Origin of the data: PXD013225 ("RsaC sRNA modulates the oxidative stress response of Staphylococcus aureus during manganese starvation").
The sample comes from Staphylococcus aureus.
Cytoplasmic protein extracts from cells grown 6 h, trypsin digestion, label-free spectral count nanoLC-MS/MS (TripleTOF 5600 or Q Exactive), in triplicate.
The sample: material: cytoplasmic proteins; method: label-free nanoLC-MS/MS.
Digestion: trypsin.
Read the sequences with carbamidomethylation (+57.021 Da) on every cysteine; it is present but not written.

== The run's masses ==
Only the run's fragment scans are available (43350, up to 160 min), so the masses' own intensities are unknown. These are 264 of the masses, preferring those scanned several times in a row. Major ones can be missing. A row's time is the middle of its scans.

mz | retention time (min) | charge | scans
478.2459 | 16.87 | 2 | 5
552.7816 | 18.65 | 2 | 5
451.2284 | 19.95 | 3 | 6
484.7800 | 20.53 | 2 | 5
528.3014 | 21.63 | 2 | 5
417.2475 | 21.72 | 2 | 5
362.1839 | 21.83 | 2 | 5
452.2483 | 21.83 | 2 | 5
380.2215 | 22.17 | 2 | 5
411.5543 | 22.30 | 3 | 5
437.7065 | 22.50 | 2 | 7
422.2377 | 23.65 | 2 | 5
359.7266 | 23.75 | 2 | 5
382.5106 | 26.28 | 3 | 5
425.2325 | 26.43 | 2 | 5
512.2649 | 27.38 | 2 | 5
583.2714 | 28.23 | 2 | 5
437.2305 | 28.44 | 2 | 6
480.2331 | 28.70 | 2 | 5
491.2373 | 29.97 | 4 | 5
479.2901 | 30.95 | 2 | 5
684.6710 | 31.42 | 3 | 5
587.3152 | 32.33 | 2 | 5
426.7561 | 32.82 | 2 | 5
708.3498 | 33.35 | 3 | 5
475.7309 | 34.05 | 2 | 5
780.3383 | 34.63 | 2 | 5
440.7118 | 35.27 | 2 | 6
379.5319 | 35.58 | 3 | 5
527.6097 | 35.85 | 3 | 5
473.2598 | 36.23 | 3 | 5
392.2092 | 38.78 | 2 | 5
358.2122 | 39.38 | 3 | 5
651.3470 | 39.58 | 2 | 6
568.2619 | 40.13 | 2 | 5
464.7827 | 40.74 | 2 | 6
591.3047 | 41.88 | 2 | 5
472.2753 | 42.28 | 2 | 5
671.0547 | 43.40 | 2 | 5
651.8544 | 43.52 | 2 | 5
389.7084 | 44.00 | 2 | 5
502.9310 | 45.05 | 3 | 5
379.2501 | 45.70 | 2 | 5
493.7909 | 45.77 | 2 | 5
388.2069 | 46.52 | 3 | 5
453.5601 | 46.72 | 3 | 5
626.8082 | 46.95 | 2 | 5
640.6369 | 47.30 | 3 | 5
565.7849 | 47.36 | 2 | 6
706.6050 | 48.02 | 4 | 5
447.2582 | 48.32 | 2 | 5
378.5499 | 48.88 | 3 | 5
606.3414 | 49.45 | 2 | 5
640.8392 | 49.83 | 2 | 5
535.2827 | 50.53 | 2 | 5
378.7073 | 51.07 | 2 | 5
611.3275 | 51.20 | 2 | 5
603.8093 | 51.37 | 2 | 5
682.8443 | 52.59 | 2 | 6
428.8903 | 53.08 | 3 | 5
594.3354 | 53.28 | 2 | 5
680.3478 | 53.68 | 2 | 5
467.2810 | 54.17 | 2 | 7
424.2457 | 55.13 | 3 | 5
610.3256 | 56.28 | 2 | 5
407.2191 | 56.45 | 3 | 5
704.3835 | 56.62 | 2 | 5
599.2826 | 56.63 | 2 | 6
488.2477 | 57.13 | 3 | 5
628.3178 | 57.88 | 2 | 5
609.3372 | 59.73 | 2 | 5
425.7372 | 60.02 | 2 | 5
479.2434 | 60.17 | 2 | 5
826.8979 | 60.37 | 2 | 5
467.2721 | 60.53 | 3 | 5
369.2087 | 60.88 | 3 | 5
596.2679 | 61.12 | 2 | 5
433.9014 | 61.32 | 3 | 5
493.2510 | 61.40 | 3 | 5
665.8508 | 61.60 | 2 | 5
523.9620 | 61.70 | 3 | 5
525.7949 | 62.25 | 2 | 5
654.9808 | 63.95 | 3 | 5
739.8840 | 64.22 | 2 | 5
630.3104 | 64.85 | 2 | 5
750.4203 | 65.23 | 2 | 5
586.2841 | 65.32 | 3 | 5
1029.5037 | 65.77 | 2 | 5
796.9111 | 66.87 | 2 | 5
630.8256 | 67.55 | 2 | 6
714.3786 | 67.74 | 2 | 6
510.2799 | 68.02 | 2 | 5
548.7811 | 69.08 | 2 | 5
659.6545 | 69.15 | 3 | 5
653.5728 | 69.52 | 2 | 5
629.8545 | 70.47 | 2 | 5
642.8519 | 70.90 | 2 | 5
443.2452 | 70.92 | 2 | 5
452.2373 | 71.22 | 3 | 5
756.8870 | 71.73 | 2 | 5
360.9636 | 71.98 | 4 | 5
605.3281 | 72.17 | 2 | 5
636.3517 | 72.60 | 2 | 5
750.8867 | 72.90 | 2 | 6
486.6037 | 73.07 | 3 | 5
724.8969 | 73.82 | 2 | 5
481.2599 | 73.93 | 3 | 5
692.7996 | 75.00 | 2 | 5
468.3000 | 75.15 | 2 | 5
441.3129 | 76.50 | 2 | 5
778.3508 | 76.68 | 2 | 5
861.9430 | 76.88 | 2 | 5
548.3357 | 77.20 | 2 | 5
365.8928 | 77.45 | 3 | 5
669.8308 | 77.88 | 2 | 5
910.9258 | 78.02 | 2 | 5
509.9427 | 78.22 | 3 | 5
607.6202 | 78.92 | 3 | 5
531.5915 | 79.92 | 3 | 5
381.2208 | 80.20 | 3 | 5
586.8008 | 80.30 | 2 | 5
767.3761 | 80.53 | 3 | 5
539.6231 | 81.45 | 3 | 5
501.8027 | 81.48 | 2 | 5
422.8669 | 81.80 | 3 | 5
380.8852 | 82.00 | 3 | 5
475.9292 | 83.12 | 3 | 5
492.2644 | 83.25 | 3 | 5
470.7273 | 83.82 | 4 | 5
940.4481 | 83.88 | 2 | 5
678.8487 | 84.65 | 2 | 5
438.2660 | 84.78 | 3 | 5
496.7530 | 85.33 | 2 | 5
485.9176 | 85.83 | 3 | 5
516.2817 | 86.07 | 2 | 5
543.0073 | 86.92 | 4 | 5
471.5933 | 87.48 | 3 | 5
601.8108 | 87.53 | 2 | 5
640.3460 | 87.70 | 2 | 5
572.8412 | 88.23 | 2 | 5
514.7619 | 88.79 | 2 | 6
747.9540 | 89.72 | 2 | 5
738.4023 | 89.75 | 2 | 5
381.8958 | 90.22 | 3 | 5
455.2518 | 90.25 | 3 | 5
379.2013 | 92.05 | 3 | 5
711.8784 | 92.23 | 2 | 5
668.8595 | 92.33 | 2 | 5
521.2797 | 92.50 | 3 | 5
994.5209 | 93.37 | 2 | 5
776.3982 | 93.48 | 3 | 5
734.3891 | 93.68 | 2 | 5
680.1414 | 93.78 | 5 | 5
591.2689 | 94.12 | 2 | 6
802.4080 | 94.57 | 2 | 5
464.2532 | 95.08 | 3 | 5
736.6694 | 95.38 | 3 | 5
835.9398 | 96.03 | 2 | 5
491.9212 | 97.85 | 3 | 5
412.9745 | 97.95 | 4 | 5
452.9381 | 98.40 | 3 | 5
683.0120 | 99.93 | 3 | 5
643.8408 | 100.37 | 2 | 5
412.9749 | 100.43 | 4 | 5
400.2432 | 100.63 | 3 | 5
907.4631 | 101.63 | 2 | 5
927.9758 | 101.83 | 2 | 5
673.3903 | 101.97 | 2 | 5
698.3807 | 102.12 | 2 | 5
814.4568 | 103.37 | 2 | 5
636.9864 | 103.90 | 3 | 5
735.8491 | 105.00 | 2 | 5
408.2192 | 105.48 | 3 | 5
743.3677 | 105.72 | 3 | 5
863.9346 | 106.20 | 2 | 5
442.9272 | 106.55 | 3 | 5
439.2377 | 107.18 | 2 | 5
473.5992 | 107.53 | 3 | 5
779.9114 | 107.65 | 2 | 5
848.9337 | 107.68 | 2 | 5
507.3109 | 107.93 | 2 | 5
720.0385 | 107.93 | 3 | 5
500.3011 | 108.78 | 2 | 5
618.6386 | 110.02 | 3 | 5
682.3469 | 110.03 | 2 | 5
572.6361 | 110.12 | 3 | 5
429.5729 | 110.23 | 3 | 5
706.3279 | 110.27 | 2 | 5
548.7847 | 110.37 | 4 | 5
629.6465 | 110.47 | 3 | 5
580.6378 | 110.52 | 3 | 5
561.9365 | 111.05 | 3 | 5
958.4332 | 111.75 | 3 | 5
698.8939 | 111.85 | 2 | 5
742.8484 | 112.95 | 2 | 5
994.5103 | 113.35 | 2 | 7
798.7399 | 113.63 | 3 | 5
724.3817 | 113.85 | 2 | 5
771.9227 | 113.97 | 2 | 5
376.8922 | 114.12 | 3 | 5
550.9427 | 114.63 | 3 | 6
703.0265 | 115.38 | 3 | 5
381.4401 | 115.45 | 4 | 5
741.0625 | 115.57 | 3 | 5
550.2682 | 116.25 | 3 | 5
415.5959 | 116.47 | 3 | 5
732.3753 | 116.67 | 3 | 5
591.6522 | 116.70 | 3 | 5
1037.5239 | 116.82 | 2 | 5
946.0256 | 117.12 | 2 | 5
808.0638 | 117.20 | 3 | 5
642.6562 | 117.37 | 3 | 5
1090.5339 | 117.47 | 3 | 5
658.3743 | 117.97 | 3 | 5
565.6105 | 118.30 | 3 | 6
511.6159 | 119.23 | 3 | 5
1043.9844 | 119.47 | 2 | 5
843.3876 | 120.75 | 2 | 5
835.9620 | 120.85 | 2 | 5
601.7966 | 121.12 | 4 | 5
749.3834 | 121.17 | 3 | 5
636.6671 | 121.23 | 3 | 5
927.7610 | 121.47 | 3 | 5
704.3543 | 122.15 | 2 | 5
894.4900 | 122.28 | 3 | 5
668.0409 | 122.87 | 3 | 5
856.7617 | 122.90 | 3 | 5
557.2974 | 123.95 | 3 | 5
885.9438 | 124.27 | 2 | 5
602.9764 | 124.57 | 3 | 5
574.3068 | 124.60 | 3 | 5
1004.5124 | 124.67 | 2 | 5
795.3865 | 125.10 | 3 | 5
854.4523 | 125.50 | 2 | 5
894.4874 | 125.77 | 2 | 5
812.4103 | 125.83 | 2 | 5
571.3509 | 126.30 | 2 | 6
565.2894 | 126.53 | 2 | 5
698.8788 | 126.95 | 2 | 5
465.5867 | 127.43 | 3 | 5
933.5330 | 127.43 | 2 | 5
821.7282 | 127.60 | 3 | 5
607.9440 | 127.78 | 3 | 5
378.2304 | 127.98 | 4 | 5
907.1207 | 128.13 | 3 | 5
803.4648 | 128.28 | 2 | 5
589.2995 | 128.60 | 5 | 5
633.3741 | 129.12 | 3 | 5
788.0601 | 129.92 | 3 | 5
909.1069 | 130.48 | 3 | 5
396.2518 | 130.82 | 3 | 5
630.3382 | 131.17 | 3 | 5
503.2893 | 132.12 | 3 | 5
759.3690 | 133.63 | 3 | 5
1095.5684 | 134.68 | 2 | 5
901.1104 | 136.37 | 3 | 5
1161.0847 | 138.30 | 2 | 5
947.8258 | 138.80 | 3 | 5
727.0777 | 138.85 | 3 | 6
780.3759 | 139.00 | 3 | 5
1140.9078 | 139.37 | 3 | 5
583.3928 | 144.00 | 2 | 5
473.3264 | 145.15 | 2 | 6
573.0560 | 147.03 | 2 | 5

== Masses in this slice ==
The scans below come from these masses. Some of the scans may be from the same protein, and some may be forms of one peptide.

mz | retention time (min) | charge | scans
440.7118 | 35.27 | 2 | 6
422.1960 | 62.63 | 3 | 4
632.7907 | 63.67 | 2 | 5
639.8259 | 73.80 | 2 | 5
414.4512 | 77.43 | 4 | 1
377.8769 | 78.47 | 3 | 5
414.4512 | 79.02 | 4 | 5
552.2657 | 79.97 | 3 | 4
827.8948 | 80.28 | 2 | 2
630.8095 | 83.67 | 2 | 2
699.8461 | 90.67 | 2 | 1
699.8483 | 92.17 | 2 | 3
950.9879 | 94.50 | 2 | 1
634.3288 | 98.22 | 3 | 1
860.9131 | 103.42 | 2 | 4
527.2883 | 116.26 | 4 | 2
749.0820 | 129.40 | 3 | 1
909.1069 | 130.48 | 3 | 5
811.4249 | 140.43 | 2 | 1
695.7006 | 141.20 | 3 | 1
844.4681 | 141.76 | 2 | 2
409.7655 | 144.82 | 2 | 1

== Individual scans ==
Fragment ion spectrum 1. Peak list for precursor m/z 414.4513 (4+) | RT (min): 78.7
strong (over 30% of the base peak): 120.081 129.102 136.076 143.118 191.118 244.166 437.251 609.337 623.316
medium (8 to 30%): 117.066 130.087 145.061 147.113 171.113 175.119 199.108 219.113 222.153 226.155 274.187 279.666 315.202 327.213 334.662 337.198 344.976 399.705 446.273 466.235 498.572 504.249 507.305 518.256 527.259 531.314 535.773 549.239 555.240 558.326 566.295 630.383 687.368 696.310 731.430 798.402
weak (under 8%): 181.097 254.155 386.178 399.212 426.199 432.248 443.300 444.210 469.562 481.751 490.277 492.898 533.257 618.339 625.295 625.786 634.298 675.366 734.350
Sequences that fit:
1. GSNDRYFQEDKAPK	99%
Source protein: Inosine-5'-monophosphate dehydrogenase (guaB, P65169)
Annotated peaks:
a2: 117.066
imm(F): 120.081
y1-H2O: 129.102
y1-NH3: 130.087
imm(Y): 136.076
b2: 145.061
y1: 147.113
y4^2+: 222.153
y2-H2O: 226.155
y2: 244.166
y5^2+: 279.666
y3: 315.202
internal NDR: 386.178
y7-H2O^2+: 399.212
y7-NH3^2+: 399.705
y4: 443.300
internal EDKA: 444.210
y11^3+: 466.235
y8^2+: 481.751
y12^3+: 504.249
y13^3+: 533.257
b9^2+: 549.239
y5: 558.326
y6: 687.368
y7-NH3: 798.402

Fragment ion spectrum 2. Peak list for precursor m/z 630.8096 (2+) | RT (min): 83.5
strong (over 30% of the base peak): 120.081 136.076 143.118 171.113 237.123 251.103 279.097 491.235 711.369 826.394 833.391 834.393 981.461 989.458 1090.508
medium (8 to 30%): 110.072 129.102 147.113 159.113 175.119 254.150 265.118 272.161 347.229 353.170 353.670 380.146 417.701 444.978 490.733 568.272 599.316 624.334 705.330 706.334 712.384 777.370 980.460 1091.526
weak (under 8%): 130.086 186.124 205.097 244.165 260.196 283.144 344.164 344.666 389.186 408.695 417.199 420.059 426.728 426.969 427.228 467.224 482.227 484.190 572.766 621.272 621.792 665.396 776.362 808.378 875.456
Sequences that fit:
1. GITYDSGGYSIK	99%
Source protein: Probable cytosol aminopeptidase (GAY51_03345, A0A6A9GS39)
Annotated peaks:
y1-H2O: 129.102
y1-NH3: 130.086
imm(Y): 136.076
a2: 143.118
y1: 147.113
b2: 171.113
a3: 244.165
b3-H2O: 254.150
y2: 260.196
b3: 272.161
y3: 347.229
internal TYD: 380.146
y6: 624.334
y7: 711.369
y8-H2O: 808.378
y8: 826.394
y9: 989.458
y10: 1090.508
Probable co-eluting peptide: DYFGAHTYER [z=2] - y1 175.119, b2 279.097, y3 467.224, y4 568.272, y5 705.330, y7 833.391, y8 980.460

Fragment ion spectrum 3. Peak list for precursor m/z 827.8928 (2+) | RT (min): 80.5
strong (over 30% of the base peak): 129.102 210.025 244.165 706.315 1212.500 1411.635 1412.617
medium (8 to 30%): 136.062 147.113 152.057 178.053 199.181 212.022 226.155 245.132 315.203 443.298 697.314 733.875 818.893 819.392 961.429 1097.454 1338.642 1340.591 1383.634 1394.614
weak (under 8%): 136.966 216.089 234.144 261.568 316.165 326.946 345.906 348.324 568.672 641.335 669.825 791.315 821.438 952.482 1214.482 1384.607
The same neutral mass as scan 1, in a different charge state, but 2 min later. Recurring here: that scan's y1, y2, y3 and y4.
Sequences that fit:
1. GSNDRYFQEDKAPK	90%
Source protein: Inosine-5'-monophosphate dehydrogenase (guaB, P65169)
Annotated peaks:
y1-H2O: 129.102
y1: 147.113
y2-H2O: 226.155
y2: 244.165
y3: 315.203
y4: 443.298
y10^2+: 641.335
b12-H2O^2+: 697.314
b12^2+: 706.315
precursor-H2O^2+: 818.893
precursor-NH3^2+: 819.392
b9: 1097.454
b10: 1212.500
b11: 1340.591
a12: 1383.634
b12-NH3: 1394.614
b12: 1411.635

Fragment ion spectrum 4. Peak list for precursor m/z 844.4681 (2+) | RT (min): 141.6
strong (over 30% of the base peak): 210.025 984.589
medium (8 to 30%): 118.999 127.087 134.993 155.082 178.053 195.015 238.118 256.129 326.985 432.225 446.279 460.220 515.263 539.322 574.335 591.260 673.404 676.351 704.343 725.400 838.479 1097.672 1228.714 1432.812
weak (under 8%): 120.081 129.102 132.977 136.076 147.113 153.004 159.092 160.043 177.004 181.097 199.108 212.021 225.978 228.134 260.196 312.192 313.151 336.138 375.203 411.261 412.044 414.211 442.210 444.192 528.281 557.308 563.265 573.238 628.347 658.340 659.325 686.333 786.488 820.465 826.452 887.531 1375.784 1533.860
Sequences that fit:
1. GPTGFMIPTIVQWLK	99%
Source protein: Probable cytosol aminopeptidase (GAY51_03345, A0A6A9GS39)
Annotated peaks:
imm(F): 120.081
a2: 127.087
y1-H2O: 129.102
y1: 147.113
b2: 155.082
imm(W): 159.092
internal PT-H2O: 181.097
internal PT: 199.108
a3: 228.134
b3-H2O: 238.118
b3: 256.129
y2: 260.196
internal IPT: 312.192
b4: 313.151
internal GFM: 336.138
internal PTIV: 411.261
internal VQW: 414.211
a5: 432.225
b5-H2O: 442.210
y3: 446.279
b5: 460.220
internal PTIVQ: 539.322
y4-NH3: 557.308
a6: 563.265
y4: 574.335
b6: 591.260
y5: 673.404
a7: 676.351
b7-H2O: 686.333
b7: 704.343
internal PTIVQW: 725.400
y6: 786.488
y7: 887.531
y8: 984.589
y9: 1097.672
y10: 1228.714
y11: 1375.784
y12: 1432.812
y13: 1533.860

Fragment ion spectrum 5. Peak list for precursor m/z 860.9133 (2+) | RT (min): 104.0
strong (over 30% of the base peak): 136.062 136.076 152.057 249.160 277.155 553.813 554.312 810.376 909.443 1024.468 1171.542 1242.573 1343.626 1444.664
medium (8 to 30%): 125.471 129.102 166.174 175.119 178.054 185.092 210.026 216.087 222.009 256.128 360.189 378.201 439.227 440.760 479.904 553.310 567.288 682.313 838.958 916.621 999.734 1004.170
Sequences that fit:
1. IYTTAFDVQDQTYR	99%
Source protein: Probable cytosol aminopeptidase (GAY51_03345, A0A6A9GS39)
Annotated peaks:
imm(Y): 136.076
y1: 175.119
a2: 249.160
b2: 277.155
b3-H2O: 360.189
b3: 378.201
y3: 439.227
y4: 567.288
y5: 682.313
y6: 810.376
y7: 909.443
y8: 1024.468
y9: 1171.542
y10: 1242.573
y11: 1343.626
y12: 1444.664

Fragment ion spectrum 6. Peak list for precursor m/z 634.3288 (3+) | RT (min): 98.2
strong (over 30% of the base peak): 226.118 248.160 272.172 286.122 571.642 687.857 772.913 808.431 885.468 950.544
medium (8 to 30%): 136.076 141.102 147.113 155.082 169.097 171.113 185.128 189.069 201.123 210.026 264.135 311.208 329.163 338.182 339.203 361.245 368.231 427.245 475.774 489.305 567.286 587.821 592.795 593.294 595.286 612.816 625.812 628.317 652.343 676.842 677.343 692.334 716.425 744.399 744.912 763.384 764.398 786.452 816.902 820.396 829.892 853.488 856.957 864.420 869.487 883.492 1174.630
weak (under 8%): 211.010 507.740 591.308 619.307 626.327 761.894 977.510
Sequences that fit:
1. MGPAGLAESHPHNIQITK	99%
Source protein: Inosine-5'-monophosphate dehydrogenase (guaB, P65169)
Annotated peaks:
internal PA-CO: 141.102
y1: 147.113
internal GP: 155.082
internal PA: 169.097
internal GL: 171.113
internal LA: 185.128
b2: 189.069
internal GPA: 226.118
y2: 248.160
b3: 286.122
internal PAGL: 339.203
y3: 361.245
y7^2+: 427.245
y8^2+: 475.774
y4: 489.305
y16^3+: 571.642
y10^2+: 587.821
precursor-H2O^3+: 628.317
y11^2+: 652.343
y12^2+: 687.857
y6: 716.425
y13^2+: 744.399
y14-NH3^2+: 764.398
y14^2+: 772.913
y15^2+: 808.431
y7: 853.488
y16^2+: 856.957
y17^2+: 885.468
y8: 950.544
y10: 1174.630

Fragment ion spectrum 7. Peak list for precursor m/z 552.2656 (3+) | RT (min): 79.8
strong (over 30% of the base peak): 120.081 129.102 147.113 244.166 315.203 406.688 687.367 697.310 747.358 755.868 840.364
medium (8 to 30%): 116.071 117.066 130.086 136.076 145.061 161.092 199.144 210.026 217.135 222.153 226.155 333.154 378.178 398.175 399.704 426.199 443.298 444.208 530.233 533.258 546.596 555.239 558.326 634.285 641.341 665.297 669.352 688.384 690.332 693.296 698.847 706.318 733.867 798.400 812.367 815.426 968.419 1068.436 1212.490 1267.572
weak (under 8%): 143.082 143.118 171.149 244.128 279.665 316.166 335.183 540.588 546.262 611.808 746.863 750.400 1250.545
Same neutral mass as scan 1, at another charge. Recurring here: scan 1's y2, y3, y4, y4^2+, y5, y5^2+, y6 and y13^3+.
Sequences that fit:
1. GSNDRYFQEDKAPK	99%
Source protein: Inosine-5'-monophosphate dehydrogenase (guaB, P65169)
Annotated peaks:
a2: 117.066
imm(F): 120.081
y1-H2O: 129.102
y1-NH3: 130.086
imm(Y): 136.076
b2: 145.061
y1: 147.113
y4^2+: 222.153
y2-H2O: 226.155
internal DK: 244.128
y2: 244.166
y5^2+: 279.665
y3: 315.203
y6-H2O^2+: 335.183
y7-NH3^2+: 399.704
y4: 443.298
internal EDKA: 444.208
b5: 530.233
y13^3+: 533.258
precursor-H2O^3+: 546.262
precursor-NH3^3+: 546.596
y5: 558.326
a6: 665.297
y6-H2O: 669.352
y6: 687.367
y11-NH3^2+: 690.332
b6: 693.296
b12-H2O^2+: 697.310
y11^2+: 698.847
b12^2+: 706.318
y12-H2O^2+: 746.863
y12-NH3^2+: 747.358
y12^2+: 755.868
y7-NH3: 798.400
a7: 812.367
y7: 815.426
b7: 840.364
b8: 968.419
b10: 1212.490

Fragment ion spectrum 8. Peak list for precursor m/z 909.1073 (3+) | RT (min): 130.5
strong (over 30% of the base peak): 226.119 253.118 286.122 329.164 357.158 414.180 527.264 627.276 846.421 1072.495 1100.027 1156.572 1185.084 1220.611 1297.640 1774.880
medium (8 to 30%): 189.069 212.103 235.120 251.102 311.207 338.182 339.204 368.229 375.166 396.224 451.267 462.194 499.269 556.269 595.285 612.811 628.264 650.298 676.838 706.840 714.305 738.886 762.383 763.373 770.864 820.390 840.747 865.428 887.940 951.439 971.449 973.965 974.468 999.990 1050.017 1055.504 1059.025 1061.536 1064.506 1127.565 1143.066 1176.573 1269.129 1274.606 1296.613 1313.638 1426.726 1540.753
Against scan 6, this peptide measures about 824.34 Da heavier. Recurring here: scan 6's b2 and b3. Shifted by that mass, divided by the ion's charge: that scan's y1 to 971.449 (y8 here), y2 to 1072.495 (y9 here), y4 to 1313.638 (y11 here), y8 to 1774.880 (y15 here), y8^2+ to 887.940 (y15^2+ here).
Sequences that fit:
1. MGPAGLAESHPHNIQITKESPNYSF	99%
Source protein: Inosine-5'-monophosphate dehydrogenase (guaB, P65169)
Annotated peaks:
b2: 189.069
internal PN: 212.103
internal GPA: 226.119
internal HP: 235.120
internal YS: 251.102
y2: 253.118
b3: 286.122
a4: 329.164
internal PAGL: 339.204
b4: 357.158
internal PNY: 375.166
b5: 414.180
a6: 499.269
b6: 527.264
y5: 627.276
b13^2+: 650.298
b14^2+: 706.840
y6: 714.305
y13-NH3^2+: 762.383
b15^2+: 770.864
y23^3+: 846.421
y24^3+: 865.428
y15^2+: 887.940
b10: 951.439
y8: 971.449
y17^2+: 999.990
b20^2+: 1050.017
y18-H2O^2+: 1055.504
y18^2+: 1064.506
y9: 1072.495
y19^2+: 1100.027
y20^2+: 1156.572
y21-NH3^2+: 1176.573
y21^2+: 1185.084
y22^2+: 1220.611
y23^2+: 1269.129
y11-NH3: 1296.613
y24^2+: 1297.640
y11: 1313.638
y12: 1426.726
b15: 1540.753
y15: 1774.880

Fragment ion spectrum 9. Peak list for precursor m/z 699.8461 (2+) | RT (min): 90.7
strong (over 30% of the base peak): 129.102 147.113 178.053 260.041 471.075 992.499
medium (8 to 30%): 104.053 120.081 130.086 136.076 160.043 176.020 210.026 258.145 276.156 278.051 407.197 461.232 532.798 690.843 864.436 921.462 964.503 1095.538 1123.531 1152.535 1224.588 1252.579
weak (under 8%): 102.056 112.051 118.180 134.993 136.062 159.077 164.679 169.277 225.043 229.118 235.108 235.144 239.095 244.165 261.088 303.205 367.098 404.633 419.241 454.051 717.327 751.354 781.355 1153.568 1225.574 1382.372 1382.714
Sequences that fit:
1. VYRGMGSLGAMEK	99%
Source protein: Inosine-5'-monophosphate dehydrogenase (guaB, P65169)
Annotated peaks:
imm(E): 102.056
imm(M): 104.053
y1-H2O: 129.102
y1-NH3: 130.086
imm(Y): 136.076
y1: 147.113
a2: 235.144
y2-H2O: 258.145
y2: 276.156
y3: 407.197
b3: 419.241
b9^2+: 461.232
precursor-H2O^2+: 690.843
b7: 751.354
b8: 864.436
b9: 921.462
a10: 964.503
b10: 992.499
a11: 1095.538
b11: 1123.531
a12: 1224.588
b12: 1252.579

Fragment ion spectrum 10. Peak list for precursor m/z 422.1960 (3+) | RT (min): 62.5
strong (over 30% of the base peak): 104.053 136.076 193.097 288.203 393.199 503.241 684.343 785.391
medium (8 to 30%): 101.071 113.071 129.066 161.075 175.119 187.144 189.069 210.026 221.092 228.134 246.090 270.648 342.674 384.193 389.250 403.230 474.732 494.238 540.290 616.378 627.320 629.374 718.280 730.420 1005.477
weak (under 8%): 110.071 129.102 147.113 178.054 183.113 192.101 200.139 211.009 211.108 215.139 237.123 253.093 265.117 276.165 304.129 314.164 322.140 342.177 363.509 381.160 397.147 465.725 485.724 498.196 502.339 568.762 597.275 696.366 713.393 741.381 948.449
Sequences that fit:
1. AGMGYTGSHDLR	99%
Source protein: Inosine-5'-monophosphate dehydrogenase (guaB, P65169)
Annotated peaks:
a2: 101.071
imm(M): 104.053
imm(H): 110.071
b2: 129.066
imm(Y): 136.076
internal GM-CO: 161.075
y1: 175.119
internal GM: 189.069
internal GY-CO: 193.097
internal GY: 221.092
internal YT-CO: 237.123
internal GMG: 246.090
internal HD: 253.093
internal YT: 265.117
y4^2+: 270.648
y2: 288.203
internal GYT-H2O: 304.129
y5^2+: 314.164
internal GYT: 322.140
y6^2+: 342.674
y7-H2O^2+: 384.193
y7^2+: 393.199
internal GSHD: 397.147
y3: 403.230
y8-H2O^2+: 465.725
y8^2+: 474.732
y9-H2O^2+: 494.238
y9^2+: 503.241
y4: 540.290
y10^2+: 568.762
y11^2+: 597.275
y5: 627.320
y6: 684.343
y7: 785.391
y8: 948.449
y9: 1005.477

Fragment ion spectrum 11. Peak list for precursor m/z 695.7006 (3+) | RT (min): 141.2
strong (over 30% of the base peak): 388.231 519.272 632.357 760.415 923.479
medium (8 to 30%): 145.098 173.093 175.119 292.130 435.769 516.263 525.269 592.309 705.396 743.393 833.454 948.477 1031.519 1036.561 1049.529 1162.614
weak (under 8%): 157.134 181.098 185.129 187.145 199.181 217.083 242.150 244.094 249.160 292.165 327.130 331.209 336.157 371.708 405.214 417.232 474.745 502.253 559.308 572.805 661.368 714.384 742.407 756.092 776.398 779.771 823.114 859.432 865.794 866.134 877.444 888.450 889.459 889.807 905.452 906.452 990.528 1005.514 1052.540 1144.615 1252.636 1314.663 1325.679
Sequences that fit:
1. TAYKGALQDTIYQLMGGVR	99%
Source protein: Inosine-5'-monophosphate dehydrogenase (guaB, P65169)
Annotated peaks:
a2: 145.098
internal AL-CO: 157.134
b2: 173.093
y1: 175.119
internal AL: 185.129
internal DT: 217.083
internal LQ: 242.150
internal QD: 244.094
internal YQ: 292.130
internal YK: 292.165
y3: 331.209
b3: 336.157
y4: 388.231
internal IYQ: 405.214
b8^2+: 417.232
b9^2+: 474.745
b10-H2O^2+: 516.263
y5: 519.272
b10^2+: 525.269
b11-H2O^2+: 572.805
b6: 592.309
y6: 632.357
b7: 705.396
y7-NH3: 743.393
y7: 760.415
b8: 833.454
b17^2+: 906.452
y8: 923.479
b9: 948.477
b10-H2O: 1031.519
y9: 1036.561
b10: 1049.529
b11: 1162.614
y11: 1252.636
b12: 1325.679

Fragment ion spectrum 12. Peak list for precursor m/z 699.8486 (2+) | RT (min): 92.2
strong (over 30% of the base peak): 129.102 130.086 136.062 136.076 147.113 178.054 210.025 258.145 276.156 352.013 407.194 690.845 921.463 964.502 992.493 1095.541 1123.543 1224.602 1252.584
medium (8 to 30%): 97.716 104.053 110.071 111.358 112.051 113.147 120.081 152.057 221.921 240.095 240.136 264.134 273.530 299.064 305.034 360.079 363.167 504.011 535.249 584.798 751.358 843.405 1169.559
Same precursor as scan 9. The peaks in common include that scan's b7, b9, b10, b11, b12, y1, y2 and y3.
Sequences that fit:
1. VYRGMGSLGAMEK	99%
Source protein: Inosine-5'-monophosphate dehydrogenase (guaB, P65169)
Annotated peaks:
imm(M): 104.053
y1-H2O: 129.102
y1-NH3: 130.086
imm(Y): 136.076
y1: 147.113
y2-H2O: 258.145
y2: 276.156
y3: 407.194
y5: 535.249
precursor-H2O^2+: 690.845
b7: 751.358
b9: 921.463
a10: 964.502
b10: 992.493
a11: 1095.541
b11: 1123.543
b12: 1252.584

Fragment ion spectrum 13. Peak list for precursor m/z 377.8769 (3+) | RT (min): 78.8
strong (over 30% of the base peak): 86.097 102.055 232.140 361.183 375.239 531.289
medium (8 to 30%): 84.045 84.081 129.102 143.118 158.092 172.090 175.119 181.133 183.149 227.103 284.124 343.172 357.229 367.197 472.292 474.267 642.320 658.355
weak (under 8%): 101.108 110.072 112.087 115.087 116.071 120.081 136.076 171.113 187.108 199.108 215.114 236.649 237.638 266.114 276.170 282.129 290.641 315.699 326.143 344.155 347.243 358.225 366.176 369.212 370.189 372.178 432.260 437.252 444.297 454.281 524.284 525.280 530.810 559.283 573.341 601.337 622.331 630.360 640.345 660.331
Sequences that fit:
1. KFVPEGIEGR	99%
Source protein: Inosine-5'-monophosphate dehydrogenase (guaB, P65169)
Annotated peaks:
imm(E-H2O): 84.045
imm(K-NH3): 84.081
imm(L/I): 86.097
a1: 101.108
imm(E): 102.055
imm(R-NH3): 112.087
imm(F): 120.081
internal GI-CO: 143.118
y1-NH3: 158.092
internal GI: 171.113
y3-H2O^2+: 172.090
y1: 175.119
internal PE-CO: 199.108
y2-NH3: 215.114
internal PE: 227.103
y2: 232.140
b4^2+: 236.649
y4^2+: 237.638
internal PEG-H2O: 266.114
b2: 276.170
internal PEG: 284.124
y3-H2O: 343.172
y3-NH3: 344.155
a3: 347.243
b3-H2O: 357.229
y3: 361.183
y7-H2O^2+: 370.189
b3: 375.239
a4: 444.297
b4-H2O: 454.281
b4: 472.292
y4: 474.267
y5: 531.289
a5: 573.341
b5: 601.337
a6: 630.360
b6-H2O: 640.345
y6-H2O: 642.320
b6: 658.355
y6: 660.331

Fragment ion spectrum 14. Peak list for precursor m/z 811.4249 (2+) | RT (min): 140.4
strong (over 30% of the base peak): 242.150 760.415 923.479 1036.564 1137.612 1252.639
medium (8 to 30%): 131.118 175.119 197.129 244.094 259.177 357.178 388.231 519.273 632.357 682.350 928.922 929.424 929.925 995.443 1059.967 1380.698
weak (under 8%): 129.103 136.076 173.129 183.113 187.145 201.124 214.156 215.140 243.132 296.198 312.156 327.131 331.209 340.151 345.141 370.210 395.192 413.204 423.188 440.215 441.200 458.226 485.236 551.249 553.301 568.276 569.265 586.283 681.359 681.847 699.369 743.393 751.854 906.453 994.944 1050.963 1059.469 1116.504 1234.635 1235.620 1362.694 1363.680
Compared with scan 11, the neutral mass is about 463.24 Da lighter. The peaks in common include that scan's y3, y4, y5, y6, y7, y8, y9 and y11. Shifted by that mass: scan 11's b7 to 242.150 (b3 here), b8 to 370.210 (b4 here), b9 to 485.236 (b5 here), b10 to 586.283 (b6 here), b11 to 699.369 (b7 here).
Sequences that fit:
1. GALQDTIYQLMGGVR	99%
Source protein: Inosine-5'-monophosphate dehydrogenase (guaB, P65169)
Annotated peaks:
imm(Y): 136.076
y1: 175.119
internal TI-CO: 187.145
internal TI-H2O: 197.129
a3: 214.156
internal TI: 215.140
b3: 242.150
internal QD: 244.094
internal QDT-H2O: 327.131
y3: 331.209
internal QDT: 345.141
internal LQD: 357.178
b4: 370.210
y4: 388.231
internal LQDT: 458.226
b5: 485.236
y5: 519.273
b6-H2O: 568.276
b6: 586.283
y6: 632.357
b7-H2O: 681.359
y12-H2O^2+: 681.847
y12-H2O^2+ iso1: 682.350
b7: 699.369
y7-NH3: 743.393
y7: 760.415
y8-NH3: 906.453
y8: 923.479
y9: 1036.564
y10: 1137.612
y11-NH3: 1235.620
y11: 1252.639
y12-H2O: 1362.694
y12-NH3: 1363.680
y12: 1380.698

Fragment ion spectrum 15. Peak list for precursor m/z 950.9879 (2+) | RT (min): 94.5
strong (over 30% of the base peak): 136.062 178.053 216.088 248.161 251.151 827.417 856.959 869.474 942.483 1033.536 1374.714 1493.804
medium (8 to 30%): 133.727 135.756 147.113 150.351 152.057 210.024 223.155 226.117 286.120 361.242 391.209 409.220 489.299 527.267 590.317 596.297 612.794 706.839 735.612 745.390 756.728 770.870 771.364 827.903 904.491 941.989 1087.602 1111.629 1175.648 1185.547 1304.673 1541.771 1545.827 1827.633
The same neutral mass as scan 6, in a different charge state, but 4 min earlier. The peaks in common include that scan's b3, y1, y2, y3, y4 and y16^2+.
Sequences that fit:
1. MGPAGLAESHPHNIQITK	99%
Source protein: Inosine-5'-monophosphate dehydrogenase (guaB, P65169)
Annotated peaks:
y1: 147.113
internal GPA: 226.117
y2: 248.161
b3: 286.120
y3: 361.242
y4: 489.299
b6: 527.267
b14^2+: 706.839
b15^2+: 770.870
b16^2+: 827.417
y16^2+: 856.959
precursor-H2O^2+: 941.989
precursor-NH3^2+: 942.483
y9: 1087.602
b12: 1185.547
y12: 1374.714
Probable co-eluting peptide: HIGTPGEVLEPGQQVNVK [z=2] - b2 251.151, b4 409.220, b9 904.491, b10 1033.536, y14 1493.804

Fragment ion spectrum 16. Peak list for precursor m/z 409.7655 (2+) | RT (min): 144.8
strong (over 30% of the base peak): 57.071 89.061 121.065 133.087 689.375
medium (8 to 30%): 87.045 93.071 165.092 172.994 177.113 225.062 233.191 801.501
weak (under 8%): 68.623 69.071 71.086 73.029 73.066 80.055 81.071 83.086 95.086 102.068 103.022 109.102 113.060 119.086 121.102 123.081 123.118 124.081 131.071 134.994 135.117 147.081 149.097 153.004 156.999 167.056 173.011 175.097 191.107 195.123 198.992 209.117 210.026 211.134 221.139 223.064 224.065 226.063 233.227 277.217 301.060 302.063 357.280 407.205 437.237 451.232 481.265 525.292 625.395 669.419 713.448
Sequences that fit: unknown

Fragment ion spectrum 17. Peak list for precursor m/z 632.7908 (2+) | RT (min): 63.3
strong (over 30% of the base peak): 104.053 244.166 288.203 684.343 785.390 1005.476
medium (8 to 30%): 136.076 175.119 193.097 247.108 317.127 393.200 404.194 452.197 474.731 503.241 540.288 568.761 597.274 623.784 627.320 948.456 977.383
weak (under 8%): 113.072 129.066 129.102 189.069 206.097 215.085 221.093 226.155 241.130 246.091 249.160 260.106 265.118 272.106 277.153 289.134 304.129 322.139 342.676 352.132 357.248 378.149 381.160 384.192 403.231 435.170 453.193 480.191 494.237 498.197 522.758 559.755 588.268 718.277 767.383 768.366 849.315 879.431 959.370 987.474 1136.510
The same neutral mass as scan 10, at another charge. Recurring here: scan 10's y7, y7^2+, y8, y8^2+, y9, y9^2+, y10^2+ and y11^2+.
Sequences that fit:
1. AGMGYTGSHDLR	99%
Source protein: Inosine-5'-monophosphate dehydrogenase (guaB, P65169)
Annotated peaks:
imm(M): 104.053
b2: 129.066
imm(Y): 136.076
y1: 175.119
internal GM: 189.069
internal GY-CO: 193.097
internal GY: 221.093
internal GMG: 246.091
internal YT-H2O: 247.108
b3: 260.106
internal YT: 265.118
y2: 288.203
a4: 289.134
internal GYT-H2O: 304.129
b4: 317.127
internal GYT: 322.139
y6^2+: 342.676
internal MGY: 352.132
y7-H2O^2+: 384.192
y7^2+: 393.200
y3: 403.231
a5: 452.197
y8^2+: 474.731
b5: 480.191
y9-H2O^2+: 494.237
y9^2+: 503.241
y4: 540.288
y10-H2O^2+: 559.755
y10^2+: 568.761
y11-H2O^2+: 588.268
y11^2+: 597.274
precursor-H2O^2+: 623.784
y5: 627.320
y6: 684.343
y7-H2O: 767.383
y7-NH3: 768.366
y7: 785.390
y8: 948.456
b10-H2O: 959.370
b10: 977.383
y9-H2O: 987.474
y9: 1005.476
y10: 1136.510

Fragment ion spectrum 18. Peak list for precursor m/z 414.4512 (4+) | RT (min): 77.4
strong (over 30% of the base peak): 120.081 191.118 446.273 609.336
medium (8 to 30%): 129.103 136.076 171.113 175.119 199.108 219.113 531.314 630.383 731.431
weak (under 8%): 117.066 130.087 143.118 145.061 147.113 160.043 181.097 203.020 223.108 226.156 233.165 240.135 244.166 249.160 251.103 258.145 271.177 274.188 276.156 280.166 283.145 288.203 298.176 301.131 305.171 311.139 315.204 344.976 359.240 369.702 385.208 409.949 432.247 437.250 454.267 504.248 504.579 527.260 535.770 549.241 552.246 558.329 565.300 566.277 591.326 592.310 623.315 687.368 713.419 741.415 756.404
The same precursor as scan 1. The peaks in common include scan 1's b2, b9^2+, y1, y2, y3, y5, y6 and y12^3+.
Sequences that fit:
1. GSNDRYFQEDKAPK	90%
Source protein: Inosine-5'-monophosphate dehydrogenase (guaB, P65169)
Annotated peaks:
a2: 117.066
imm(F): 120.081
y1-H2O: 129.103
y1-NH3: 130.087
imm(Y): 136.076
b2: 145.061
y1: 147.113
y2-H2O: 226.156
y2: 244.166
y3-NH3: 298.176
y3: 315.204
precursor-H2O^4+: 409.949
y12^3+: 504.248
y12^3+ iso1: 504.579
b9^2+: 549.241
y5: 558.329
y6: 687.368

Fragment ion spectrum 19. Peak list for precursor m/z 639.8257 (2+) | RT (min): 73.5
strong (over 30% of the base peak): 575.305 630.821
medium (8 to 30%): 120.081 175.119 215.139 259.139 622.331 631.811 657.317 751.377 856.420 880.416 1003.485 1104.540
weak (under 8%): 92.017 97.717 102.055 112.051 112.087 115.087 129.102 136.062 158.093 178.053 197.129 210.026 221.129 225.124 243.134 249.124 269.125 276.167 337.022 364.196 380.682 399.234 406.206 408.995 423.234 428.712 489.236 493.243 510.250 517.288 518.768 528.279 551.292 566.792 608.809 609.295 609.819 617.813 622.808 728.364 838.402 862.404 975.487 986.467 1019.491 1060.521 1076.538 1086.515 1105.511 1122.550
Sequences that fit:
1. ELREEAQFTR	99%
Source protein: Inosine-5'-monophosphate dehydrogenase (guaB, P65169)
Annotated peaks:
a1: 102.055
imm(R-NH3): 112.087
imm(F): 120.081
y1-NH3: 158.093
y1: 175.119
a2: 215.139
internal FT-CO: 221.129
b2-H2O: 225.124
b2: 243.134
internal FT: 249.124
y2-NH3: 259.139
y2: 276.167
b3: 399.234
y3-NH3: 406.206
y3: 423.234
b7^2+: 428.712
b8-H2O^2+: 493.243
y8-NH3^2+: 510.250
y8^2+: 518.768
b4: 528.279
y4: 551.292
y9-NH3^2+: 566.792
y9^2+: 575.305
y5: 622.331
precursor-H2O^2+: 630.821
b5: 657.317
b6: 728.364
y6: 751.377
b7-H2O: 838.402
b7: 856.420
y7-H2O: 862.404
y7: 880.416
a8: 975.487
b8-NH3: 986.467
b8: 1003.485
y8-NH3: 1019.491
a9: 1076.538
b9-H2O: 1086.515
b9: 1104.540

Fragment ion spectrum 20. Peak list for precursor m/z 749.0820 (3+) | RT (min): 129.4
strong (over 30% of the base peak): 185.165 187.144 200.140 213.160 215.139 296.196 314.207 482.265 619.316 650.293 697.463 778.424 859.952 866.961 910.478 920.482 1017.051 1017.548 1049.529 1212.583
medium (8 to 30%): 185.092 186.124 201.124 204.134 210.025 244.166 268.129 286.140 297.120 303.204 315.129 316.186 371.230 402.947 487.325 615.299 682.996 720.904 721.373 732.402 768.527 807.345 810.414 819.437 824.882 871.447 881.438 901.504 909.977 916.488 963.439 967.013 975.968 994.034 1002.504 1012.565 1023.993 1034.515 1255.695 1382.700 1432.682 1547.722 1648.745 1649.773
Sequences that fit:
1. LVTITYNGKDKDEAPIALVGK	90%
Source protein: Probable cytosol aminopeptidase (GAY51_03345, A0A6A9GS39)
Annotated peaks:
a2: 185.165
y2-H2O: 186.124
y2: 204.134
b2: 213.160
y5^2+: 244.166
b3-H2O: 296.196
y3: 303.204
b3: 314.207
internal TIT: 316.186
y5: 487.325
y7: 697.463
y14^2+: 720.904
b16-NH3^2+: 871.447
y17^2+: 909.977
y10: 1012.565
y19^2+: 1017.051
y19^2+ iso1: 1017.548
y12: 1255.695
Probable co-eluting peptide: AKPSTLTDGYYETSIHSFTK [z=3] - b2 200.140, y4 482.265, y5 619.316, y6 732.402, y7 819.437, y8 920.482, b10 1034.515, y9 1049.529, y12 1432.682, y14 1648.745

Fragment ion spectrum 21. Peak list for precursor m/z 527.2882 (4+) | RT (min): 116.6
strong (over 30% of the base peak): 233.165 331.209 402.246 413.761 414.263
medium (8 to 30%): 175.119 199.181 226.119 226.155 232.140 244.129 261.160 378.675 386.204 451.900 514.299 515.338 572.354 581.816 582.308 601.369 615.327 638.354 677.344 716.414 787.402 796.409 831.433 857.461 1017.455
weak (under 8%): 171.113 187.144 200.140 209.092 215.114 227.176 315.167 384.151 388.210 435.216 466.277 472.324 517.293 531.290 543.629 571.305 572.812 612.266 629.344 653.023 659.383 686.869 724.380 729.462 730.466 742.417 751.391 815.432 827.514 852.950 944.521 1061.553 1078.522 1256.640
Sequences that fit: none found

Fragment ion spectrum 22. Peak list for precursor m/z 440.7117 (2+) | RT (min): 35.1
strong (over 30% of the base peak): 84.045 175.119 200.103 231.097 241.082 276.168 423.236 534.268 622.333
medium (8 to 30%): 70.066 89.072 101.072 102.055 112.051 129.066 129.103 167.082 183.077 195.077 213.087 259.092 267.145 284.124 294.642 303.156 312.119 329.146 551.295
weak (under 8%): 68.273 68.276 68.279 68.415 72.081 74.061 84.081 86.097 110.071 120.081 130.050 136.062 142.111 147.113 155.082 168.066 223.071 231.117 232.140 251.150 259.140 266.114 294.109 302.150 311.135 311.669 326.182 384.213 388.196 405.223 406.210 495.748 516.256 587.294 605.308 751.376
Relative to scan 19, the neutral mass is about 398.23 Da lighter. Recurring here: that scan's y1, y2, y3, y4, y5 and y6. Shifted by that mass: that scan's b5 to 259.092 (b2 here).
Sequences that fit:
1. EEAQFTR	99%
Source protein: Inosine-5'-monophosphate dehydrogenase (guaB, P65169)
Annotated peaks:
imm(T): 74.061
imm(E-H2O): 84.045
imm(Q): 101.072
a1: 102.055
imm(F): 120.081
y1: 175.119
internal AQ: 200.103
a2: 231.097
b2-H2O: 241.082
b2: 259.092
y2-NH3: 259.140
y4-H2O^2+: 267.145
y2: 276.168
y5-NH3^2+: 303.156
internal EAQ-H2O: 311.135
y5^2+: 311.669
b3-H2O: 312.119
internal EAQ: 329.146
y3-H2O: 405.223
y3-NH3: 406.210
y3: 423.236
y4-NH3: 534.268
y4: 551.295
y5-NH3: 605.308
y5: 622.333
y6: 751.376

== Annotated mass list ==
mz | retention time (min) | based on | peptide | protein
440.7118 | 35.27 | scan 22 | EEAQFTR | guaB
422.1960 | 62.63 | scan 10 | AGMGYTGSHDLR | guaB
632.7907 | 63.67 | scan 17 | AGMGYTGSHDLR | guaB
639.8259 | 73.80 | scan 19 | ELREEAQFTR | guaB
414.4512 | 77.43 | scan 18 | GSNDRYFQEDKAPK | guaB
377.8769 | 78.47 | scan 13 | KFVPEGIEGR | guaB
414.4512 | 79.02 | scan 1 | GSNDRYFQEDKAPK | guaB
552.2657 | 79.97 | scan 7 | GSNDRYFQEDKAPK | guaB
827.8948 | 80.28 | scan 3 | GSNDRYFQEDKAPK | guaB
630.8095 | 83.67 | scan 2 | GITYDSGGYSIK | Probable cytosol aminopeptidase (A0A6A9GS39)
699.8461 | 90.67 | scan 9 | VYRGMGSLGAMEK | guaB
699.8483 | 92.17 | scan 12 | VYRGMGSLGAMEK | guaB
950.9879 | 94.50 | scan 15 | MGPAGLAESHPHNIQITK | guaB
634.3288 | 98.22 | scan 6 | MGPAGLAESHPHNIQITK | guaB
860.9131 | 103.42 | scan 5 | IYTTAFDVQDQTYR | Probable cytosol aminopeptidase (A0A6A9GS39)
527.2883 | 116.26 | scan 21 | unlabelled | -
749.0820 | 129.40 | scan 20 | LVTITYNGKDKDEAPIALVGK | Probable cytosol aminopeptidase (A0A6A9GS39)
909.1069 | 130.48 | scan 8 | MGPAGLAESHPHNIQITKESPNYSF | guaB
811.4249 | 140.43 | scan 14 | GALQDTIYQLMGGVR | guaB
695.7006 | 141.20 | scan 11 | TAYKGALQDTIYQLMGGVR | guaB
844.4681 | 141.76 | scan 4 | GPTGFMIPTIVQWLK | Probable cytosol aminopeptidase (A0A6A9GS39)
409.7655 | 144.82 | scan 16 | unlabelled | -

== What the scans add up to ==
- Scans 1, 3, 6, 7, 8, 9, 10, 11, 12, 13, 14, 15, 17, 18, 19 and 22: 10 peptides of Inosine-5'-monophosphate dehydrogenase (guaB, P65169). These scans cover residues 386-488 of its 488 residues.
- Scans 2, 4, 5 and 20: 4 peptides of Probable cytosol aminopeptidase (GAY51_03345, A0A6A9GS39). These scans cover residues 57-70, 239-271 and 475-489 of its 491 residues.